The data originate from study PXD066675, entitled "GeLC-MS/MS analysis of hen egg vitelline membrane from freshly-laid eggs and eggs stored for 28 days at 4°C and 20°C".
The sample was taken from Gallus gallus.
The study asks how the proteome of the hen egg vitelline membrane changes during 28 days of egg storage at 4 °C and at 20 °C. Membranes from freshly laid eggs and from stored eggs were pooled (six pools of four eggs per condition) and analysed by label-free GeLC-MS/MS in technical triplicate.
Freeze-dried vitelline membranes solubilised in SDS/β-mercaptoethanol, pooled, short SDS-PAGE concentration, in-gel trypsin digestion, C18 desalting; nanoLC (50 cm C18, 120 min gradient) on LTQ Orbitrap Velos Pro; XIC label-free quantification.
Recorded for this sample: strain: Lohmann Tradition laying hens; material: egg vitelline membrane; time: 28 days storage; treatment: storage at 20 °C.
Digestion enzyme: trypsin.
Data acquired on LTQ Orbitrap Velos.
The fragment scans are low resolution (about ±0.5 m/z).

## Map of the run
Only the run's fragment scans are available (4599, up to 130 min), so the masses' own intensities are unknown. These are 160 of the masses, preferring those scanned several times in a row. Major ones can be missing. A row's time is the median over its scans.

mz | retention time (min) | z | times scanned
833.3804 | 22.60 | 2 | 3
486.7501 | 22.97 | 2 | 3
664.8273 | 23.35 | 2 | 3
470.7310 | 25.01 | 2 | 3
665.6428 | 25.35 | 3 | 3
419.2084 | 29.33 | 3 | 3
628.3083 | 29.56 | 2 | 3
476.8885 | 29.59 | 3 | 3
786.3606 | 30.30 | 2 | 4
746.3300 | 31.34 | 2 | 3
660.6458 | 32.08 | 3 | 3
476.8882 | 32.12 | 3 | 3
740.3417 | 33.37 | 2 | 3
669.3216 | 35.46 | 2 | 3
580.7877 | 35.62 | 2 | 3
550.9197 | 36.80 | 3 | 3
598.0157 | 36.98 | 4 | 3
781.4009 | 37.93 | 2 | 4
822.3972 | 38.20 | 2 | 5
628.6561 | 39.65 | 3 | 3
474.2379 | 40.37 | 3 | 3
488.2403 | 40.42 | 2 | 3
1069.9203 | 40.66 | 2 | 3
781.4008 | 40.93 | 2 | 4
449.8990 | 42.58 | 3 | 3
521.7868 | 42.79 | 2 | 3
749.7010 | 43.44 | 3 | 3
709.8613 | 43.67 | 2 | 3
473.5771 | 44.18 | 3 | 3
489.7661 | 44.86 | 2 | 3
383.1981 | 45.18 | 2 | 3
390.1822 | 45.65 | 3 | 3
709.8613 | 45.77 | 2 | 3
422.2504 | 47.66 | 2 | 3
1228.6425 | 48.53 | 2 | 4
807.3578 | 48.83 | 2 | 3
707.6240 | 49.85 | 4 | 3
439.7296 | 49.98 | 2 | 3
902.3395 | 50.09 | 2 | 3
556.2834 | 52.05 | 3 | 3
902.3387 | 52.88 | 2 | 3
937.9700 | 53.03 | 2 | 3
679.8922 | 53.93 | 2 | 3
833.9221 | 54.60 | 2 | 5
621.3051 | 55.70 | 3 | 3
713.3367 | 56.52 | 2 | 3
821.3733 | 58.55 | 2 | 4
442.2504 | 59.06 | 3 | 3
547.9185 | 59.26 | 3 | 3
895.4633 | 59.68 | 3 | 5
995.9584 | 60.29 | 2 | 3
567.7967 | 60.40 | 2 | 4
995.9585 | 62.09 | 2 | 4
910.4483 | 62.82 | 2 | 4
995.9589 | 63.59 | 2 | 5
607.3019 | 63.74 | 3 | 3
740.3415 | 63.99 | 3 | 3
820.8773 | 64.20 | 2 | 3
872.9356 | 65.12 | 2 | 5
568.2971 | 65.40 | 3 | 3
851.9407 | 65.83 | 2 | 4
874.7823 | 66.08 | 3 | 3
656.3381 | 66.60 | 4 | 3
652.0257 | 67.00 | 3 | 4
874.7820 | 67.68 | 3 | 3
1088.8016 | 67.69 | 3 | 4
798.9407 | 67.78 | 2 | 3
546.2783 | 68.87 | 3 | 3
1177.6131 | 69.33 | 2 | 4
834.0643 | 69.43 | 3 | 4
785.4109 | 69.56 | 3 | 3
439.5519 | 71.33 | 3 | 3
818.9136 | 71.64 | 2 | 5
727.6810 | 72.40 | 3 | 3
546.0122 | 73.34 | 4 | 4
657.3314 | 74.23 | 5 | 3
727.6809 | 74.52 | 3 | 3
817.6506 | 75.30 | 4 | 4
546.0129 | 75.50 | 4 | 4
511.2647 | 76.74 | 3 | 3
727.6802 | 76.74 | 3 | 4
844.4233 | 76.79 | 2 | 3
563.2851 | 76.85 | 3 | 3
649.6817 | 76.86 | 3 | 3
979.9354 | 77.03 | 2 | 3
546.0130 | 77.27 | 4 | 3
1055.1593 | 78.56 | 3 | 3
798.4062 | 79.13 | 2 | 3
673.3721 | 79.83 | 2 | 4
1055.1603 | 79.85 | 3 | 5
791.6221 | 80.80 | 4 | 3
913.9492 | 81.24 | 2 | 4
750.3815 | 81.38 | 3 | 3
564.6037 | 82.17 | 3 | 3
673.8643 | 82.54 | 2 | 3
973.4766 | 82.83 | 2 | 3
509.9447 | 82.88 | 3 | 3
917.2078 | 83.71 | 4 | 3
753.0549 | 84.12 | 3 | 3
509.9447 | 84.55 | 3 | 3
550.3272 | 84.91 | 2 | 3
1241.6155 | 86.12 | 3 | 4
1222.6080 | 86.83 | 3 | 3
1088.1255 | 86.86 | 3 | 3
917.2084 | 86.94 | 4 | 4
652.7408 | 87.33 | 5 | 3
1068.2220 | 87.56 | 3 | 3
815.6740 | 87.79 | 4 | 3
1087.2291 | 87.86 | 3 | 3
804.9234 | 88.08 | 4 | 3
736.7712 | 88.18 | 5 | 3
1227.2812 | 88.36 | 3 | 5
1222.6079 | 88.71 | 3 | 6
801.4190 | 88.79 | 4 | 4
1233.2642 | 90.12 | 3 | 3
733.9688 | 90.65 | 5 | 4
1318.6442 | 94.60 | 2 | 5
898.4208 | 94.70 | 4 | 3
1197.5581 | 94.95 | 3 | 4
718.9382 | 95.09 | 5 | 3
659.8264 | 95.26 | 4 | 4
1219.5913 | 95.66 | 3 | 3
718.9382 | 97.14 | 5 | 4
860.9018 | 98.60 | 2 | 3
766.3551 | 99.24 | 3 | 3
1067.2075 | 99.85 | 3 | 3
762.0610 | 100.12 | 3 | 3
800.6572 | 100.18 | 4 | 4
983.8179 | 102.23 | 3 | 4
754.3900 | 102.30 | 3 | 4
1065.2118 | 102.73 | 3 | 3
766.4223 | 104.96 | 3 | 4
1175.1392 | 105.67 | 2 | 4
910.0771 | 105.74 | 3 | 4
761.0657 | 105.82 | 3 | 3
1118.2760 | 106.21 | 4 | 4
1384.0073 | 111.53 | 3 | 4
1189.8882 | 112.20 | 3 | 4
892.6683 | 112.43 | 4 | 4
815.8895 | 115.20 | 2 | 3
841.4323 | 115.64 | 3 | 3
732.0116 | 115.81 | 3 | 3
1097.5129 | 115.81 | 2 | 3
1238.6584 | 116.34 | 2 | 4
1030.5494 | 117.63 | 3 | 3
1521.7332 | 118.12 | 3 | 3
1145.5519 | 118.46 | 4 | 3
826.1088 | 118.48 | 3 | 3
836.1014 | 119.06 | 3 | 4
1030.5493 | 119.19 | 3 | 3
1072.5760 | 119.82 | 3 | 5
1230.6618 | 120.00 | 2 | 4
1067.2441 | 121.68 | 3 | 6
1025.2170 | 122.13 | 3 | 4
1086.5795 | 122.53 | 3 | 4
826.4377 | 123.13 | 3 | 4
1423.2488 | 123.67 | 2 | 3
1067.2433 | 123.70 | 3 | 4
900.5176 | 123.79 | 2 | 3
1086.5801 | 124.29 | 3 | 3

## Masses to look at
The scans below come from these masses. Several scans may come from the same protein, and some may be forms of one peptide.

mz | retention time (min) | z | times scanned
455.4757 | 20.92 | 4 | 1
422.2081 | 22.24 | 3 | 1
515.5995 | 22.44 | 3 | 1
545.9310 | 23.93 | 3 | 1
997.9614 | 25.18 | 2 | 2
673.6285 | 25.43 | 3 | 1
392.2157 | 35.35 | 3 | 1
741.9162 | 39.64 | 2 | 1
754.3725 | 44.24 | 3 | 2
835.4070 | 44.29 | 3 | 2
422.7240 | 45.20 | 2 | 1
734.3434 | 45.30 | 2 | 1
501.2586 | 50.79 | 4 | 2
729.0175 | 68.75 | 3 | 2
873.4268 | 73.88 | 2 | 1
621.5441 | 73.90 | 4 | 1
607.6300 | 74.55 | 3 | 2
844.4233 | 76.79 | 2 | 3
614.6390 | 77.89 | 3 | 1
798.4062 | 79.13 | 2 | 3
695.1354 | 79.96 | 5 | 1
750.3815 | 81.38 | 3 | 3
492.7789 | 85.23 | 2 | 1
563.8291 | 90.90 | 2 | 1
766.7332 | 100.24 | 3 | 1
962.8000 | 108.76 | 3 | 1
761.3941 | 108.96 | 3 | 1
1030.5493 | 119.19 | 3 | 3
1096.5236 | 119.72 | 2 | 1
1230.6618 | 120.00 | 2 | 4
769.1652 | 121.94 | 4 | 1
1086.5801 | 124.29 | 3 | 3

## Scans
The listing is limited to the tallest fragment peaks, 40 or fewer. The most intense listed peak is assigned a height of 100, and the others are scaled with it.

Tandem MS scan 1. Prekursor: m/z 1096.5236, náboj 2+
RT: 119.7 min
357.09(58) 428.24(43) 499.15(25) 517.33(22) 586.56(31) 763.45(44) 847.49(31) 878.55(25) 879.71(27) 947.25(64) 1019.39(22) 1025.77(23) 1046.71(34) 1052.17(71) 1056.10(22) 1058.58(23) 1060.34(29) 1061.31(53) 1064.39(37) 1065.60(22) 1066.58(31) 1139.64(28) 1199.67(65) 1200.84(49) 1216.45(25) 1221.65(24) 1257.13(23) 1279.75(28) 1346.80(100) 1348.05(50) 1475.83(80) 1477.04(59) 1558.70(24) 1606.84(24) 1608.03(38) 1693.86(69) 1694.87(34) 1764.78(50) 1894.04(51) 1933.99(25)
Peaks accounted for: 517.33: y(4), 1199.67: y(9), 1346.80: y(10), 1475.83: y(11), 1606.84: y(12), 1693.86: y(13), 847.49: y(13)^2+, 1764.78: y(14), 947.25: y(16)^2+, 357.09: b(4), 428.24: b(5), 499.15: b(6), 586.56: b(7), 1200.84: y(9) 13C, 1694.87: y(13) 13C
Possible identities:
1) [Acetyl]-GSIGAASMEFC[Carbamidomethyl]FDIFKELK, almost certain, 99%
Source protein: a variant or close relative of Ovalbumin (SERPINB14, P01012)

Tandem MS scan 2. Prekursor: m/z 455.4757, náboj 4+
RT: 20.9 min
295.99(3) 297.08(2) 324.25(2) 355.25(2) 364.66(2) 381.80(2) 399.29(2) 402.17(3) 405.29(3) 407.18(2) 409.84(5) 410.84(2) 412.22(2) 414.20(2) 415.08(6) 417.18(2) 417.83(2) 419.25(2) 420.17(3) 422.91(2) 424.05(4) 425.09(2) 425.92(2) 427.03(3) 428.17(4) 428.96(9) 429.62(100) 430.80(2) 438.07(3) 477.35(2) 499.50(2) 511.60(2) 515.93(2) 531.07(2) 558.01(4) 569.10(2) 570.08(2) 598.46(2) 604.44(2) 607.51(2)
Peaks accounted for: -
Possible identities: unknown

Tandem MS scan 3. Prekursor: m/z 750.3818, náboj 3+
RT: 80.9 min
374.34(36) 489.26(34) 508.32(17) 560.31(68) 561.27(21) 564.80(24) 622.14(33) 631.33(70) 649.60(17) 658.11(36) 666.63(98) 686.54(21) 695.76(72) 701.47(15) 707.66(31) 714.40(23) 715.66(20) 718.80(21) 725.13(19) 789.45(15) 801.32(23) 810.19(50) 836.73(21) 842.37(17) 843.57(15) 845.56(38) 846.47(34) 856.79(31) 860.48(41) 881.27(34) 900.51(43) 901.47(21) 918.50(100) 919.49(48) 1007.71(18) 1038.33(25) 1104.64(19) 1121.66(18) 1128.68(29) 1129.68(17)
Peaks accounted for: 374.34: y(3), 489.26: y(4), 560.31: y(5), 631.33: y(6), 860.48: y(8), 1121.66: y(10), 666.63: y(12)^2+, 707.66: y(19)^3+, 789.45: b(7), 918.50: b(8), 508.32: b(9)^2+, 1128.68: b(10), 564.80: b(10)^2+, 622.14: b(11)^2+, 695.76: b(12)^2+, 810.19: b(14)^2+, 845.56: b(15)^2+, 881.27: b(16)^2+, 1038.33: b(19)^2+, 714.40: y(7)-18, 842.37: y(8)-18, 900.51: b(8)-18, 686.54: b(12)-18^2+, 919.49: b(8) 13C, 1129.68: b(10) 13C
Possible identities:
1) ELYRGGLEPINFQTAADQAR, almost certain, 99%
Source protein: Ovalbumin (SERPINB14, P01012)

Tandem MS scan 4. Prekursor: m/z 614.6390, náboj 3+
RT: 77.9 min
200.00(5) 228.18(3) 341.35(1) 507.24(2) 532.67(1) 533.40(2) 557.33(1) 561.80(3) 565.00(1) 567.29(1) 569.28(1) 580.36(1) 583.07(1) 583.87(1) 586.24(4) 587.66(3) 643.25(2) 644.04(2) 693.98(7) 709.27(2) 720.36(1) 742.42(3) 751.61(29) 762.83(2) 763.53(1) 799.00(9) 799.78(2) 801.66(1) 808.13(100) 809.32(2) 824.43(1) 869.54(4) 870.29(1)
Peaks accounted for: 507.24: y(4), 561.80: y(10)^2+, 693.98: y(12)^2+, 751.61: y(13)^2+, 808.13: y(14)^2+, 228.18: b(2), 799.00: y(14)-18^2+
Possible identities:
1) NIIDTYGKIDSDFQGR, almost certain, 99%
Source protein: Polymeric immunoglobulin receptor (PIGR, A0A8V1ACV0)

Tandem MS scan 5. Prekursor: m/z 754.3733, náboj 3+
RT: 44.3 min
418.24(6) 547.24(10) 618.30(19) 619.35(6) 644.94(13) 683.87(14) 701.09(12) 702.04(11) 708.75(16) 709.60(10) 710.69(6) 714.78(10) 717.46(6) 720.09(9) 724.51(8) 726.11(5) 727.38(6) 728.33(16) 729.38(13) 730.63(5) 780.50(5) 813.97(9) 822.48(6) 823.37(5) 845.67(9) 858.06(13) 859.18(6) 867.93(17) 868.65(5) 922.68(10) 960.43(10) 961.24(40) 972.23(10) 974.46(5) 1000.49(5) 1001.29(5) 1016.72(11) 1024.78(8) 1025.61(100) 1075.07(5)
Peaks accounted for: -
Possible identities: no peptide assigned

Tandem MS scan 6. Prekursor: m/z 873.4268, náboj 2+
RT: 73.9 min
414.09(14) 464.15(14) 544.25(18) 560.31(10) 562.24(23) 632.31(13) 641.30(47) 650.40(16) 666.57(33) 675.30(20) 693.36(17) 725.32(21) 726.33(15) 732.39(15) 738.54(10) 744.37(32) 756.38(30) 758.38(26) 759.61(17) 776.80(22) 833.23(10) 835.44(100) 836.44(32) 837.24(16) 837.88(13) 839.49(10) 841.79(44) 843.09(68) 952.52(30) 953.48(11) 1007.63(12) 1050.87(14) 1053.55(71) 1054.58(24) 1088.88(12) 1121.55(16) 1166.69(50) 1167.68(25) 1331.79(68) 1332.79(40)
Peaks accounted for: 641.30: y(6), 756.38: y(7), 952.52: y(9), 1053.55: y(10), 1166.69: y(11), 693.36: b(6), 464.15: b(4)-17, 562.24: b(5)-18, 675.30: b(6)-18, 953.48: y(9) 13C, 1054.58: y(10) 13C, 1167.68: y(11) 13C
Possible identities:
1) EYTSVITVPN[Deamidated]GGHWGK, highly likely, 85%
2) other, less likely, 15%
Source protein: Vitelline membrane outer layer protein 1 (VMO1, P41366)

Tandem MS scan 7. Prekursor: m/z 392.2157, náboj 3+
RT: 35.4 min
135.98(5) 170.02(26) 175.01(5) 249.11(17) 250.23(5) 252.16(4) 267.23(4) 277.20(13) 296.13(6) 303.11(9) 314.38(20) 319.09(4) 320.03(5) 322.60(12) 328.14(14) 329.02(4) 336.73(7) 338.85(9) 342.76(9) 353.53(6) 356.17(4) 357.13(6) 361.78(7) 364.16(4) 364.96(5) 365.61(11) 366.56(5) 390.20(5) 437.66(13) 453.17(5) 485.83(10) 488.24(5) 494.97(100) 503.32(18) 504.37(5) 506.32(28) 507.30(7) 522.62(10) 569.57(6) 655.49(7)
Peaks accounted for: 175.01: y(1), 303.11: y(2), 390.20: y(3), 503.32: y(4), 252.16: y(4)^2+, 437.66: y(7)^2+, 494.97: y(8)^2+, 336.73: b(5)^2+, 485.83: y(8)-18^2+, 277.20: b(4)-18^2+, 328.14: b(5)-17^2+ or b(5)-18^2+, 504.37: y(4) 13C
Possible identities:
1) WDRLTLSQR, almost certain, 99%
Source protein: Metalloproteinase inhibitor 3 (TIMP3, P26652)

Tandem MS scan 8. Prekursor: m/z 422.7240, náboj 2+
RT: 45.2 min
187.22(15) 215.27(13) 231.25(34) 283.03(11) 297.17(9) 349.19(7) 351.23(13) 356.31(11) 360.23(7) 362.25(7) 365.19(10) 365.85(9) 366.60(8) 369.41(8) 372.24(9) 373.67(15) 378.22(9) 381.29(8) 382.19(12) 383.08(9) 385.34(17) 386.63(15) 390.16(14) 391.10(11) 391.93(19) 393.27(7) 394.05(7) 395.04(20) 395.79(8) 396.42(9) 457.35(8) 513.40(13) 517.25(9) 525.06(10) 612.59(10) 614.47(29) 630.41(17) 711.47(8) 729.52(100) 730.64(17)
Peaks accounted for: 231.25: y(2), 517.25: y(5), 630.41: y(6), 215.27: b(2), 513.40: b(5), 614.47: b(6), 729.52: b(7), 711.47: b(7)-18, 187.22: a(2), 730.64: b(7) 13C
Possible identities:
1) TIINATDP, almost certain, 99%
Source protein: Metalloproteinase inhibitor 3 (TIMP3, P26652)

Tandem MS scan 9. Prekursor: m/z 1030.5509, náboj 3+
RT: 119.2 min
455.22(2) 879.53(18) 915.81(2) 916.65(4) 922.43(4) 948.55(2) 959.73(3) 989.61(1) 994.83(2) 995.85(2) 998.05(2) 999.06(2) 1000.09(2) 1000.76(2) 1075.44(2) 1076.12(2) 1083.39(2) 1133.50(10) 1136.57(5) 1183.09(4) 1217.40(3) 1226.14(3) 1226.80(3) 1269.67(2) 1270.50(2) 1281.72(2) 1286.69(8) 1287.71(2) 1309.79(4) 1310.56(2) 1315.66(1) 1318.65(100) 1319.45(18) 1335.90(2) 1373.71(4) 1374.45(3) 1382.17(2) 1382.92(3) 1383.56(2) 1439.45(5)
Peaks accounted for: 1075.44: y(19)^2+, 1133.50: y(20)^2+, 1226.14: y(22)^2+, 1269.67: y(23)^2+, 1318.65: y(24)^2+, 879.53: y(24)^3+, 1382.17: y(25)^2+, 455.22: b(4), 1286.69: y(11)-18, 922.43: b(9)-18, 1287.71: y(11)-18 13C
Possible identities:
1) NVLQPSSVDSQTAM[Oxidation]VLVNAIVFKGLWEK, less likely, 35%
2) other, more likely than not, 65%
Source protein: Ovalbumin (SERPINB14, P01012), if the peptide is right

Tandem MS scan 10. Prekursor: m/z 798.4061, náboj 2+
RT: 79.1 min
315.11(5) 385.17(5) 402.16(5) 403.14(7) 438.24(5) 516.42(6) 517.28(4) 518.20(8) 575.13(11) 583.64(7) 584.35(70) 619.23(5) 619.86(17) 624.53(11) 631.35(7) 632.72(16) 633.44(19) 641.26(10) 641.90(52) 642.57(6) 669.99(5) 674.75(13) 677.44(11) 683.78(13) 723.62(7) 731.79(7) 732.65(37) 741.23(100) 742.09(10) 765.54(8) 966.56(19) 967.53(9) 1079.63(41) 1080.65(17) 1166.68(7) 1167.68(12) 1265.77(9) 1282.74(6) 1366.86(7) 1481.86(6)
Peaks accounted for: 403.14: y(4), 641.26: y(12)^2+, 315.11: b(3), 966.56: b(9), 1079.63: b(10), 683.78: b(13)^2+, 741.23: b(14)^2+, 385.17: y(4)-18, 1166.68: y(11)-18, 1167.68: y(11)-17, 967.53: b(9) 13C, 1080.65: b(10) 13C
Possible identities:
1) GWAPPDKTIINATDP, almost certain, 99%
Source protein: Metalloproteinase inhibitor 3 (TIMP3, P26652)

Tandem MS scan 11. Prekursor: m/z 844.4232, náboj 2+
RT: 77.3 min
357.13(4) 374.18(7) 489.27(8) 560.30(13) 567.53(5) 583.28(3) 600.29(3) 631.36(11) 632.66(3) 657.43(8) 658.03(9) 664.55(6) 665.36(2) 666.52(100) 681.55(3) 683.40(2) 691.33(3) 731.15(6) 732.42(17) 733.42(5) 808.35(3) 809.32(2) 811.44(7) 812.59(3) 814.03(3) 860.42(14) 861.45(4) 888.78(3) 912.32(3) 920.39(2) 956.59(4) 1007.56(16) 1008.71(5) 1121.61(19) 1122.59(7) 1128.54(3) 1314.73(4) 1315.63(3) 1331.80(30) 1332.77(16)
Against scan 3, the neutral mass is about 561.29 Da lighter. The peaks in common include scan 3's y(3), y(4), y(5), y(6), y(8), y(10) and y(12)^2+.
Peaks accounted for: 374.18: y(3), 489.27: y(4), 560.30: y(5), 631.36: y(6), 732.42: y(7), 860.42: y(8), 1007.56: y(9), 1121.61: y(10), 1331.80: y(12), 666.52: y(12)^2+, 731.15: y(13)^2+, 681.55: b(7), 956.59: b(9), 1128.54: b(11), 657.43: y(12)-18^2+, 811.44: b(8)-17, 733.42: y(7) 13C, 812.59: b(8)-17 13C, 861.45: y(8) 13C, 1008.71: y(9) 13C, 1122.59: y(10) 13C, 1332.77: y(12) 13C
Possible identities:
1) GGLEPINFQTAADQAR, almost certain, 99%
Source protein: Ovalbumin (SERPINB14, P01012)

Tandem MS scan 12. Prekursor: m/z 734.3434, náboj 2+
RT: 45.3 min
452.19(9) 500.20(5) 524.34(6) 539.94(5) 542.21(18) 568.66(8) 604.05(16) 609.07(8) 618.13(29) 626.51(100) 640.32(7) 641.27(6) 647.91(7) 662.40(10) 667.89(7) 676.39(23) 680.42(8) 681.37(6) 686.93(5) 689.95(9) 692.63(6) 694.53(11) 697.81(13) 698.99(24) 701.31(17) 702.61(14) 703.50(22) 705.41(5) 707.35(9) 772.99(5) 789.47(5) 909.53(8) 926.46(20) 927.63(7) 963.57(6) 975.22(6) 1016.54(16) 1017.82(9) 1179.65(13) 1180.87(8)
Peaks accounted for: 452.19: y(4), 926.46: y(8), 626.51: y(11)^2+, 542.21: b(5), 789.47: b(7), 1016.54: b(9), 1179.65: b(10), 662.40: y(6)-17, 909.53: y(8)-17, 524.34: b(5)-18, 927.63: y(8) 13C
Possible identities:
1) TDPDISC[Carbamidomethyl]KVYNGV, more likely than not, 80%
2) other, less likely, 20%
Source protein: Chicken beta-microseminoprotein-like 3 (A0A8M0FGD4), if the peptide is right

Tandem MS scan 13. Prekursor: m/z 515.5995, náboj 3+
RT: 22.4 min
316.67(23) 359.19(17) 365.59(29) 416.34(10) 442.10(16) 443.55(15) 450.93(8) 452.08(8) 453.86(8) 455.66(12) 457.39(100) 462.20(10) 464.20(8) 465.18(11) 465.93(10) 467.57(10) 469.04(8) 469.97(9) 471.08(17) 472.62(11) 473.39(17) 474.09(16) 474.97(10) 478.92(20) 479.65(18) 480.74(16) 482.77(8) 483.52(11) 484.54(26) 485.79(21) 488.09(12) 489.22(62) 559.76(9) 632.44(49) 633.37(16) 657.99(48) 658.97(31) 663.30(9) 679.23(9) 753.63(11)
Peaks accounted for: 464.20: y(4), 632.44: y(6), 657.99: y(12)^2+, 753.63: b(7), 457.39: b(8)^2+, 633.37: y(6) 13C
Possible identities:
1) TEVRPGLC[Carbamidomethyl]PATSTR, more likely than not, 65%
2) other, less likely, 35%
Source protein: WAP four-disulfide core domain 2 (WFDC2, A0A8V0YTD7), if the peptide is right

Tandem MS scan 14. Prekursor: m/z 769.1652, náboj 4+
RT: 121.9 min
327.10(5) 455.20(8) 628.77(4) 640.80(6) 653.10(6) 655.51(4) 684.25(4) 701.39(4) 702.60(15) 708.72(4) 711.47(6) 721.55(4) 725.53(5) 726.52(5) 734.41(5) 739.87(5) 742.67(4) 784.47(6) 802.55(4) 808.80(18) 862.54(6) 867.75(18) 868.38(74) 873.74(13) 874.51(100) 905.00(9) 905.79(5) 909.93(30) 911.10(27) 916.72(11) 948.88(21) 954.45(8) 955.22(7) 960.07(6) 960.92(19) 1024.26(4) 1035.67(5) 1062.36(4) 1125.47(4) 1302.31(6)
Peaks accounted for: 653.10: y(11)^2+, 702.60: y(12)^2+, 808.80: y(14)^2+, 909.93: y(16)^2+, 960.07: y(17)^2+, 1024.26: y(18)^2+, 916.72: y(25)^3+, 954.45: y(26)^3+, 327.10: b(3), 455.20: b(4), 726.52: b(7), 873.74: y(15)^2+ or y(24)^3+
Possible identities:
1) NVLQPSSVDSQTAMVLVNAIVFKGLWEK, highly likely, 90%
Source protein: Ovalbumin (SERPINB14, P01012)

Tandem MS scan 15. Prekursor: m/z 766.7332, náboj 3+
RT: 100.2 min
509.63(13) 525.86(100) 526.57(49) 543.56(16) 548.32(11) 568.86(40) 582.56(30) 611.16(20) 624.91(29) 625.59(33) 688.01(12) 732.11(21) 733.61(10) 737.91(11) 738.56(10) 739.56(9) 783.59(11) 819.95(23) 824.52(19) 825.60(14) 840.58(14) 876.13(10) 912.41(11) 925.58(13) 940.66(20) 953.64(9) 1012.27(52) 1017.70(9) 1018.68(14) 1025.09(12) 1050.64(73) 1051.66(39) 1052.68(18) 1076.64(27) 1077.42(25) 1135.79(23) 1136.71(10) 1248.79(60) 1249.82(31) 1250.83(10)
Peaks accounted for: 548.32: y(4), 824.52: y(6), 953.64: y(7), 1050.64: y(8), 525.86: y(8)^2+, 582.56: y(9)^2+, 925.58: b(7), 1135.79: b(9), 1248.79: b(10), 624.91: b(10)^2+, 737.91: b(12)^2+, 876.13: b(14)^2+, 1076.64: b(17)^2+, 1051.66: y(8) 13C, 1136.71: b(9) 13C, 1249.82: b(10) 13C
Possible identities:
1) LYAEERYPILPEYLQC[Propionamide]VK, less likely, 35%
2) other, more likely than not, 65%
Source protein: Ovalbumin (SERPINB14, P01012), if the peptide is right

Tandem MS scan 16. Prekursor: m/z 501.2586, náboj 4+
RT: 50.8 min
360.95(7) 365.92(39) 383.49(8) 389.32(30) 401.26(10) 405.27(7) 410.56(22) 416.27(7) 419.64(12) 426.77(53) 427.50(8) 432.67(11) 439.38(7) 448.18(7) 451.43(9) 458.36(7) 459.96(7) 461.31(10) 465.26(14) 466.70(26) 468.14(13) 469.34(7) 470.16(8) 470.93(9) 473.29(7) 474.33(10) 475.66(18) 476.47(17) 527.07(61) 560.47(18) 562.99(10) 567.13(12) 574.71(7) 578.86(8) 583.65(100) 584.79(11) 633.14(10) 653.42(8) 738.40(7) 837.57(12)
Peaks accounted for: 426.77: y(8)^2+, 527.07: y(10)^2+, 583.65: y(11)^2+, 389.32: y(11)^3+, 633.14: y(12)^2+, 451.43: y(13)^3+, 837.57: b(7), 419.64: b(7)^2+, 567.13: b(10)-18^2+
Possible identities:
1) TREYTSVITVPNGGHWGK, highly likely, 90%
Source protein: Vitelline membrane outer layer protein 1 (VMO1, P41366)

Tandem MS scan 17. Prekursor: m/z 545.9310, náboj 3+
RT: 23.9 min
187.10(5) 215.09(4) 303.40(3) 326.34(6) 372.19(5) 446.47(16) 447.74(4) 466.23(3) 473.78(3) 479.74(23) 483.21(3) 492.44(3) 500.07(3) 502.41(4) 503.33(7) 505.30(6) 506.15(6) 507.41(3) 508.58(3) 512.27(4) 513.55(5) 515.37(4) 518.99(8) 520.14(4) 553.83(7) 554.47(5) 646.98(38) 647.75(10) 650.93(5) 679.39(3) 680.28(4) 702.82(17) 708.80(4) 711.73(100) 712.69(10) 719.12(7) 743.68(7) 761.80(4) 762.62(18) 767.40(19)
Peaks accounted for: 303.40: y(2), 680.28: y(5), 446.47: y(7)^2+, 503.33: y(8)^2+, 553.83: y(9)^2+, 646.98: y(10)^2+, 711.73: y(11)^2+, 761.80: y(12)^2+, 215.09: b(2), 512.27: b(4)-18, 187.10: a(2), 702.82: y(11)-17^2+ or y(11)-18^2+
Possible identities:
1) LTEWTNPNTM[Oxidation]EKR, more likely than not, 65%
2) LTEWTNP[Oxidation]NTMEKR, less likely, 5%
3) other, less likely, 30%
Source protein: Ovalbumin-related protein X (SERPINB14C) (OVALX, A0A8V0YAS0), if the peptide is right

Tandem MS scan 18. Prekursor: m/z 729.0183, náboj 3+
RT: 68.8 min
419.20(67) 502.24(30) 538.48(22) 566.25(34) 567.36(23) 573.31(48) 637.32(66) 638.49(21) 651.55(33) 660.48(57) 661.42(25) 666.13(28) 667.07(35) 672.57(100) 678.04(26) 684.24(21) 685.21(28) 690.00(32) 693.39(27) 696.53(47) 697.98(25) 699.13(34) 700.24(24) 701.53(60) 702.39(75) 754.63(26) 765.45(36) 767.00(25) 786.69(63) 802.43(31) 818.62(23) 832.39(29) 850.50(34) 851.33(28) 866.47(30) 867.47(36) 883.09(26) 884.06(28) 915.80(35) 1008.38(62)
Peaks accounted for: 419.20: y(3), 566.25: y(4), 637.32: y(5), 765.45: y(6), 866.47: y(7), 786.69: y(13)^2+, 850.50: y(14)^2+, 1008.38: y(16)^2+, 672.57: y(16)^3+, 685.21: b(6), 832.39: b(7), 538.48: b(9)^2+, 660.48: b(11)^2+, 884.06: b(15)^2+, 638.49: y(5) 13C
Possible identities:
1) GLWEKAFKDEDTQAM[Oxidation]PFR, almost certain, 99%
Source protein: Ovalbumin (SERPINB14, P01012)

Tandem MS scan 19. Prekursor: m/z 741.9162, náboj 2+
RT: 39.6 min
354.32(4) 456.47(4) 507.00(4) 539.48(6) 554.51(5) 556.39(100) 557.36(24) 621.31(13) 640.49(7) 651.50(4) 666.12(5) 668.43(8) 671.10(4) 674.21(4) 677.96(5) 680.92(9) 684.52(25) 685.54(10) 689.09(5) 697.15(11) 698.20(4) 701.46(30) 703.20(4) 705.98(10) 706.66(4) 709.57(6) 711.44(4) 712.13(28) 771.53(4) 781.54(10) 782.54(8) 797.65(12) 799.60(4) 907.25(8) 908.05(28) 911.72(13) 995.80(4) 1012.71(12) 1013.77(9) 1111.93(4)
Peaks accounted for: 556.39: y(5), 684.52: y(6), 797.65: y(7), 911.72: y(8), 456.47: y(8)^2+, 1012.71: y(9), 507.00: y(9)^2+, 799.60: b(7), 539.48: y(5)-17, 354.32: b(3)-18, 554.51: b(5)-18, 668.43: b(6)-18, 781.54: b(7)-18, 771.53: a(7), 557.36: y(5) 13C, 685.54: y(6) 13C, 1013.77: y(9) 13C
Possible identities:
1) EIEVTNLKPGQVR, almost certain, 99%
Source protein: Alpha-2-macroglobulin like 1 (A2ML1, A0A8V0ZQ48)

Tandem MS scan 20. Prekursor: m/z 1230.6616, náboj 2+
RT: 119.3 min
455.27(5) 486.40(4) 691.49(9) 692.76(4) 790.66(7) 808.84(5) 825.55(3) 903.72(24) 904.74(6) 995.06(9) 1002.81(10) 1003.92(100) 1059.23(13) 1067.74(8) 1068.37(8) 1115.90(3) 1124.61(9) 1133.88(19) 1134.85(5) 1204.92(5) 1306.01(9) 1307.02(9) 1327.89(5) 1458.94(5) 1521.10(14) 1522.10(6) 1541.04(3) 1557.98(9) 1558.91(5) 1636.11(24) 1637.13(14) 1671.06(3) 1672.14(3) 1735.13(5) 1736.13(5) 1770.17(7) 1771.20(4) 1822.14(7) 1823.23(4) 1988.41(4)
Peaks accounted for: 691.49: y(6), 790.66: y(7), 903.72: y(8), 1002.81: y(9), 1133.88: y(10), 1204.92: y(11), 1306.01: y(12), 1521.10: y(14), 1636.11: y(15), 1735.13: y(16), 1822.14: y(17), 1003.92: y(19)^2+, 1067.74: y(20)^2+, 825.55: b(8), 1327.89: b(13), 1458.94: b(14), 1557.98: b(15), 1671.06: b(16), 1770.17: b(17), 1115.90: y(10)-18, 1541.04: b(15)-17, 904.74: y(8) 13C, 1134.85: y(10) 13C, 1307.02: y(12) 13C, 1522.10: y(14) 13C, 1558.91: b(15) 13C, 1637.13: y(15) 13C, 1672.14: b(16) 13C, 1736.13: y(16) 13C, 1771.20: b(17) 13C, 1823.23: y(17) 13C
Possible identities:
1) NVLQPSSVDSQTAMVLVNAIVFK, almost certain, 99%
Source protein: Ovalbumin (SERPINB14, P01012)

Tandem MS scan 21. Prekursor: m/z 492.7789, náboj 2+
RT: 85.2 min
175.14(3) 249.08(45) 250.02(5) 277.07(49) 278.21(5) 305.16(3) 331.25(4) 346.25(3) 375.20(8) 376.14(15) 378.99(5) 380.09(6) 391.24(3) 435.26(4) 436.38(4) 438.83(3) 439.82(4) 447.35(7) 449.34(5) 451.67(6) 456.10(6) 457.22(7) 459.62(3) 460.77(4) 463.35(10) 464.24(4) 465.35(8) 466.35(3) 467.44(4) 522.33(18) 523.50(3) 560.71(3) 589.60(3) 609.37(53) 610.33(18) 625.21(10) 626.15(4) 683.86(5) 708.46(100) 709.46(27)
Peaks accounted for: 175.14: y(1), 375.20: y(3), 522.33: y(4), 609.37: y(5), 305.16: y(5)^2+, 708.46: y(6), 277.07: b(2), 376.14: b(3), 463.35: b(4), 249.08: a(2), 435.26: a(4), 464.24: b(4) 13C, 523.50: y(4) 13C, 709.46: y(6) 13C
Possible identities:
1) YLVSFSLR, almost certain, 99%
Source protein: Vitelline membrane outer layer protein 1 (VMO1, P41366)

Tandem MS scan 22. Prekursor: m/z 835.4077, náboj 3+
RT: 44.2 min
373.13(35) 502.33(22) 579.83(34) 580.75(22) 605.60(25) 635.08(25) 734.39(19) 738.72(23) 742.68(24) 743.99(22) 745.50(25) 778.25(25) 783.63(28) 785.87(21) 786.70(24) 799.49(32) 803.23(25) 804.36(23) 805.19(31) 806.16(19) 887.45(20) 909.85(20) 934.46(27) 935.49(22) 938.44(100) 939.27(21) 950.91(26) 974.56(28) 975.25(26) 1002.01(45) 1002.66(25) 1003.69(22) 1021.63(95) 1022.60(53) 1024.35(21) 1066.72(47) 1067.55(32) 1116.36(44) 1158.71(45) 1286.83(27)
Peaks accounted for: 605.60: y(6), 734.39: y(7), 934.46: y(9), 1021.63: y(10), 1158.71: y(11), 579.83: y(11)^2+, 1286.83: y(12), 909.85: y(17)^2+, 938.44: y(18)^2+, 1002.01: y(19)^2+, 1066.72: y(20)^2+, 1116.36: y(21)^2+, 373.13: b(3), 502.33: b(4), 742.68: b(13)^2+, 785.87: b(14)^2+, 950.91: b(17)^2+, 635.08: y(12)-18^2+, 1022.60: y(10) 13C
Possible identities:
1) C[Carbamidomethyl]LVEKGDVAFVQHSTVEENTGGK, almost certain, 99%
Source protein: a variant or close relative of Ovotransferrin (P02789)

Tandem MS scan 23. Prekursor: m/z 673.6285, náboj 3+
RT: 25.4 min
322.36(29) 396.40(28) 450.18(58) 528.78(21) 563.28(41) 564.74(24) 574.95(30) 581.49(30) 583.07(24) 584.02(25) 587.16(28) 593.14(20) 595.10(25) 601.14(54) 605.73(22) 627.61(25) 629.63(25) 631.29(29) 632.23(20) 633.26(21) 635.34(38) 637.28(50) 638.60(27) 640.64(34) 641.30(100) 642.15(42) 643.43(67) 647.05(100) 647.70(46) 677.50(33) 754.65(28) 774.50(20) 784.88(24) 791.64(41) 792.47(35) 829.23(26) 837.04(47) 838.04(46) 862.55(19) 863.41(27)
Peaks accounted for: -
Possible identities: unassigned

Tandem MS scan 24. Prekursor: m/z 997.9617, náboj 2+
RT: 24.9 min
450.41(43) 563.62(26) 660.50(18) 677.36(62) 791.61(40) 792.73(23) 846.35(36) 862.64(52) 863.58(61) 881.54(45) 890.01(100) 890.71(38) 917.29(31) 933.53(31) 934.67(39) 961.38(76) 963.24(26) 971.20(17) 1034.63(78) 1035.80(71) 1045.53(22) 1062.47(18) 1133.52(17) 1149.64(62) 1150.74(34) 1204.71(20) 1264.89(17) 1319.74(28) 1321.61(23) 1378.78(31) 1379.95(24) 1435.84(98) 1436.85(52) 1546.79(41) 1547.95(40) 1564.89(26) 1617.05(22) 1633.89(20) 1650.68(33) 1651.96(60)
Peaks accounted for: 450.41: y(3), 563.62: y(4), 677.36: y(5), 791.61: y(6), 862.64: y(7), 933.53: y(8), 1034.63: y(9), 1149.64: y(10), 1264.89: y(11), 1321.61: y(12), 1378.78: y(13), 1435.84: y(14), 1650.68: y(16), 890.01: y(17)^2+, 846.35: b(9), 961.38: b(10), 1062.47: b(11), 1133.52: b(12), 1204.71: b(13), 660.50: y(5)-17, 1633.89: y(16)-17, 1045.53: b(11)-17, 792.73: y(6) 13C, 1150.74: y(10) 13C, 1379.95: y(13) 13C, 1436.85: y(14) 13C
Possible identities:
1) SEKSQGGGDDTAANNIQFR, almost certain, 99%
Source protein: Vitelline membrane outer layer protein 1 (VMO1, P41366)

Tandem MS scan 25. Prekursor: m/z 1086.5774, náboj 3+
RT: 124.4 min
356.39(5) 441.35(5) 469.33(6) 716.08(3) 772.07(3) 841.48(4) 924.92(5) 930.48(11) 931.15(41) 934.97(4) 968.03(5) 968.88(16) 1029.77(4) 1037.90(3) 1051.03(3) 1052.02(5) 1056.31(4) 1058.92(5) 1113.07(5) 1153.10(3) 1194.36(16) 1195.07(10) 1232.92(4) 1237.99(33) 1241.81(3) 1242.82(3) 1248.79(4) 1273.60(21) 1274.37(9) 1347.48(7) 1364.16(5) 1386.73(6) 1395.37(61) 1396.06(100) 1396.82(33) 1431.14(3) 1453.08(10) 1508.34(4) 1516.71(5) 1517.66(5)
Peaks accounted for: -
Possible identities: none found

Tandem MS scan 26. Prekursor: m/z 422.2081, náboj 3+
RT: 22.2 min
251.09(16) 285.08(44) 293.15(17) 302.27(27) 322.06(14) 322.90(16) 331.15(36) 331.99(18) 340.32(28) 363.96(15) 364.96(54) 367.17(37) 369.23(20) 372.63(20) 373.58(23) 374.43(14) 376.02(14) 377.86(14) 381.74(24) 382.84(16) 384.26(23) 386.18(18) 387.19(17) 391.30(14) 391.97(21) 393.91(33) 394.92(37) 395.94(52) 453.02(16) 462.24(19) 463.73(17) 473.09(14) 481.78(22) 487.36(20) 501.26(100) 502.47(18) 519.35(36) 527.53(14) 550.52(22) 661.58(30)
Peaks accounted for: 462.24: y(4), 519.35: y(5), 340.32: y(6)^2+, 285.08: b(2), 384.26: b(3), 453.02: b(8)^2+, 373.58: b(6)^2+ or y(10)^3+
Possible identities:
1) FHVTTC[Carbamidomethyl]GTSVR, almost certain, 98%
Source protein: Long intergenic non-protein coding RNA 954 (LINC00954, A0A8V0XAA5)

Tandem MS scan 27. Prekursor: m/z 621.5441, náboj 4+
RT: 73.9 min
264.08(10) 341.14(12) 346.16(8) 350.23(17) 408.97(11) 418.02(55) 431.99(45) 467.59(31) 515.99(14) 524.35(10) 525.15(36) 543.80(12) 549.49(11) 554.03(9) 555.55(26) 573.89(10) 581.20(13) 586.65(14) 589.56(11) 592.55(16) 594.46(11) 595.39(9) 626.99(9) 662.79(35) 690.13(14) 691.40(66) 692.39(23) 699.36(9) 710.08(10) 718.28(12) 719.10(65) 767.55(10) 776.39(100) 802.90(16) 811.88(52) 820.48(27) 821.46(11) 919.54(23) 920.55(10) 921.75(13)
Peaks accounted for: 594.46: y(5), 691.40: y(6), 820.48: y(7), 919.54: y(8), 524.35: y(9)^2+, 690.13: y(12)^2+, 467.59: b(8)^2+, 525.15: b(9)^2+, 626.99: b(11)^2+, 719.10: b(13)^2+, 555.55: b(15)^3+, 692.39: y(6) 13C, 821.46: y(7) 13C, 920.55: y(8) 13C
Possible identities:
1) [Gln->pyro-Glu]-QFC[Carbamidomethyl]HSGYANGFALKVEPSQFGR, almost certain, 99%
Source protein: Vitelline membrane outer layer protein 1 (VMO1, P41366)

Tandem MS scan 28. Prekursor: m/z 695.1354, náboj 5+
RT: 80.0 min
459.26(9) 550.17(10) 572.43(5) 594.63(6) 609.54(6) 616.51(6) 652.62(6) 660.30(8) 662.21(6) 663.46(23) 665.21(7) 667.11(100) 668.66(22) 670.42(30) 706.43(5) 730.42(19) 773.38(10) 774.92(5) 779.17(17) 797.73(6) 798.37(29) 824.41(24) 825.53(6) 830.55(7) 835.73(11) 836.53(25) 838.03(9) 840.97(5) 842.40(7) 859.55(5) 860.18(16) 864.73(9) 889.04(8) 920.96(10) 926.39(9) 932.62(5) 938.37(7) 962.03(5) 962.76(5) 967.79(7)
Peaks accounted for: -
Possible identities: no confident match

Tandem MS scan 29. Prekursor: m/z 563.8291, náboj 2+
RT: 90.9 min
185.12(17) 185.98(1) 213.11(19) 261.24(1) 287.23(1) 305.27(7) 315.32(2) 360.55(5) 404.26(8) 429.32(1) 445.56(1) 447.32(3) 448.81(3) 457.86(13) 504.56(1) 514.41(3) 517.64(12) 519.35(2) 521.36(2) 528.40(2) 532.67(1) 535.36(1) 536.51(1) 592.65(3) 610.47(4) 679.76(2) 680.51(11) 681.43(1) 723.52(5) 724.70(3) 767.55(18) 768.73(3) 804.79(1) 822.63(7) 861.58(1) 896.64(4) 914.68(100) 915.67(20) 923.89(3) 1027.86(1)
Peaks accounted for: 305.27: y(3), 404.26: y(4), 517.64: y(5), 680.51: y(6), 767.55: y(7), 914.68: y(8), 457.86: y(8)^2+, 514.41: y(9)^2+, 213.11: b(2), 360.55: b(3), 447.32: b(4), 610.47: b(5), 723.52: b(6), 822.63: b(7), 896.64: y(8)-18, 448.81: y(8)-18^2+, 185.12: a(2), 681.43: y(6) 13C, 724.70: b(6) 13C, 768.73: y(7) 13C, 915.67: y(8) 13C
Possible identities:
1) VIFSYLVTGK, almost certain, 99%
Source protein: Alpha-2-macroglobulin like 1 (A2ML1, A0A8V0ZQ48)

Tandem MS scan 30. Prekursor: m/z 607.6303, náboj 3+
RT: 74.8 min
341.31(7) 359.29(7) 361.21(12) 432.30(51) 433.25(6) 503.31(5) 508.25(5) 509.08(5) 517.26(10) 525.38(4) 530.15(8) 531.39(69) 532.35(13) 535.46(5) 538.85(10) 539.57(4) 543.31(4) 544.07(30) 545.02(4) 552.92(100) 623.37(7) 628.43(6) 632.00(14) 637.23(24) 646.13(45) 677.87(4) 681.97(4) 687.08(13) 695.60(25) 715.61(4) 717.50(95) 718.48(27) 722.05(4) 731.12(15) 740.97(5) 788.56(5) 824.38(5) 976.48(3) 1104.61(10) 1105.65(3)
Peaks accounted for: -
Possible identities: no confident match

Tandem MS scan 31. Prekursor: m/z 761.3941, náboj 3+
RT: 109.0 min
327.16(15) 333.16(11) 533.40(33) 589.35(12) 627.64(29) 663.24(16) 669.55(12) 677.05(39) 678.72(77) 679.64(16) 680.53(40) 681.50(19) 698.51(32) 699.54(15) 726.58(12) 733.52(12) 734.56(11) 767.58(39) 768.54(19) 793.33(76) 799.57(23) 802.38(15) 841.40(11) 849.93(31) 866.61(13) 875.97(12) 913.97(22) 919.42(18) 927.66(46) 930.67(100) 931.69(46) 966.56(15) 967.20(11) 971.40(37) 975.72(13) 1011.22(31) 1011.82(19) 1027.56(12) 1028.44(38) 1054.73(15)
Peaks accounted for: 533.40: y(5), 680.53: y(6), 767.58: y(7), 930.67: y(8), 678.72: y(12)^2+, 793.33: y(14)^2+, 849.93: y(15)^2+, 913.97: y(16)^2+, 971.40: y(17)^2+, 1027.56: y(18)^2+, 698.51: b(6), 799.57: b(7), 927.66: b(8), 627.64: b(11)^2+, 677.05: b(12)^2+, 802.38: b(14)^2+, 919.42: b(16)^2+, 975.72: b(17)^2+, 1011.22: b(18)^2+, 1054.73: b(19)^2+, 669.55: y(12)-18^2+, 733.52: y(13)-18^2+, 866.61: b(15)-18^2+, 699.54: b(6) 13C, 768.54: y(7) 13C, 931.69: y(8) 13C
Possible identities:
1) DILDQITKPNDVYSFSLASR, almost certain, 99%
Source protein: Ovalbumin (SERPINB14, P01012) (or a close relative)

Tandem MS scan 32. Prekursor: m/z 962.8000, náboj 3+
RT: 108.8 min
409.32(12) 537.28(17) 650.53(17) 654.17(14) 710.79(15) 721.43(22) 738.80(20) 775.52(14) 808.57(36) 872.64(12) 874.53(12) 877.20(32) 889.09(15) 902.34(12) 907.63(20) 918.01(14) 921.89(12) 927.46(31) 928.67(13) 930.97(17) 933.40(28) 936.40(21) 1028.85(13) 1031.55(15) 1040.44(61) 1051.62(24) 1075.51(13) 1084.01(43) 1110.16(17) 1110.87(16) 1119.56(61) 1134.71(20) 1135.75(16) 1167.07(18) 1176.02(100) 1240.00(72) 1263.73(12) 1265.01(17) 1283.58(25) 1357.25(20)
Peaks accounted for: 409.32: y(3), 537.28: y(4), 650.53: y(5), 721.43: y(6), 808.57: y(7), 1134.71: y(9), 1263.73: y(10), 872.64: y(14)^2+, 654.17: b(11)^2+, 710.79: b(12)^2+, 877.20: b(15)^2+, 1040.44: b(17)^2+, 1084.01: b(18)^2+, 1176.02: b(20)^2+, 1240.00: b(21)^2+, 1283.58: b(22)^2+, 1110.16: b(19)-18^2+, 874.53: a(8), 1135.75: y(9) 13C
Possible identities:
1) RVPSLM[Oxidation]DSQLYLGFEYYSAIQSM[Oxidation]R, almost certain, 99%
Source protein: Ovotransferrin (P02789)

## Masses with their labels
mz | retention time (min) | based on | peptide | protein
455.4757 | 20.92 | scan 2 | no label | -
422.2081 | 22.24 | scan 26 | FHVTTC[Carbamidomethyl]GTSVR | Long intergenic non-protein coding RNA 954 (A0A8V0XAA5)
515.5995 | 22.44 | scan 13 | TEVRPGLC[Carbamidomethyl]PATSTR (uncertain) | WFDC2, if the peptide is right
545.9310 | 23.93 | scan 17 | LTEWTNPNTM[Oxidation]EKR (uncertain) | OVALX, if the peptide is right
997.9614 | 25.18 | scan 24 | SEKSQGGGDDTAANNIQFR | VMO1
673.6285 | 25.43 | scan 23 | no label | -
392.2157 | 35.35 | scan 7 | WDRLTLSQR | TIMP3
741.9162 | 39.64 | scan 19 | EIEVTNLKPGQVR | A2ML1
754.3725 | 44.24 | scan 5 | no label | -
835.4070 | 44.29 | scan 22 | C[Carbamidomethyl]LVEKGDVAFVQHSTVEENTGGK | a variant or close relative of Ovotransferrin (P02789)
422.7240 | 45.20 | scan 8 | TIINATDP | TIMP3
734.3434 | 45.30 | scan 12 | TDPDISC[Carbamidomethyl]KVYNGV (uncertain) | Chicken beta-microseminoprotein-like 3 (A0A8M0FGD4), if the peptide is right
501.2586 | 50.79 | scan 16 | TREYTSVITVPNGGHWGK | VMO1
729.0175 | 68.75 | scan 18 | GLWEKAFKDEDTQAM[Oxidation]PFR | SERPINB14
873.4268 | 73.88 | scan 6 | EYTSVITVPN[Deamidated]GGHWGK | VMO1
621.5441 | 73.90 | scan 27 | [Gln->pyro-Glu]-QFC[Carbamidomethyl]HSGYANGFALKVEPSQFGR | VMO1
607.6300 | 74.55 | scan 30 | no label | -
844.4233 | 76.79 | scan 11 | GGLEPINFQTAADQAR | SERPINB14
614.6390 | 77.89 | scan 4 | NIIDTYGKIDSDFQGR | PIGR
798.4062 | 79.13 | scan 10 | GWAPPDKTIINATDP | TIMP3
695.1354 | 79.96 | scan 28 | no label | -
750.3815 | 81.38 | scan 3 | ELYRGGLEPINFQTAADQAR | SERPINB14
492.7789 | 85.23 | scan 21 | YLVSFSLR | VMO1
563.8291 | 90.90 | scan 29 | VIFSYLVTGK | A2ML1
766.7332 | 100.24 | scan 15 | LYAEERYPILPEYLQC[Propionamide]VK (only a guess) | SERPINB14, if the peptide is right
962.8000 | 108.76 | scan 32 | RVPSLM[Oxidation]DSQLYLGFEYYSAIQSM[Oxidation]R | Ovotransferrin (P02789)
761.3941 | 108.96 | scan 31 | DILDQITKPNDVYSFSLASR | SERPINB14 (or a close relative)
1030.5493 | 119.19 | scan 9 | NVLQPSSVDSQTAM[Oxidation]VLVNAIVFKGLWEK (only a guess) | SERPINB14, if the peptide is right
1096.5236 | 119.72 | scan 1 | [Acetyl]-GSIGAASMEFC[Carbamidomethyl]FDIFKELK | a variant or close relative of SERPINB14
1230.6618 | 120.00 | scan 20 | NVLQPSSVDSQTAMVLVNAIVFK | SERPINB14
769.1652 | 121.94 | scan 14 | NVLQPSSVDSQTAMVLVNAIVFKGLWEK | SERPINB14
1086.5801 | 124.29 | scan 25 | no label | -

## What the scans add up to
- Scans 1, 3, 11, 14, 18, 20 and 31: 7 peptides of Ovalbumin (SERPINB14, P01012) or of its close relatives. Scans 9 and 15 may belong here too.
- Scans 6, 16, 21, 24 and 27: 5 peptides of Vitelline membrane outer layer protein 1 (VMO1, P41366). These scans cover residues 22-39, 44-65 and 103-129 of its 183 residues.
- Scans 7, 8 and 10: 3 peptides of Metalloproteinase inhibitor 3 (TIMP3, P26652). These scans cover residues 125-133 and 198-212 of its 212 residues.
- Scans 19 and 29: 2 peptides of Alpha-2-macroglobulin like 1 (A2ML1, A0A8V0ZQ48). These scans cover residues 65-74 and 996-1008 of its 1028 residues.
- Scans 22 and 32: 2 peptides of Ovotransferrin (P02789) or of its close relatives.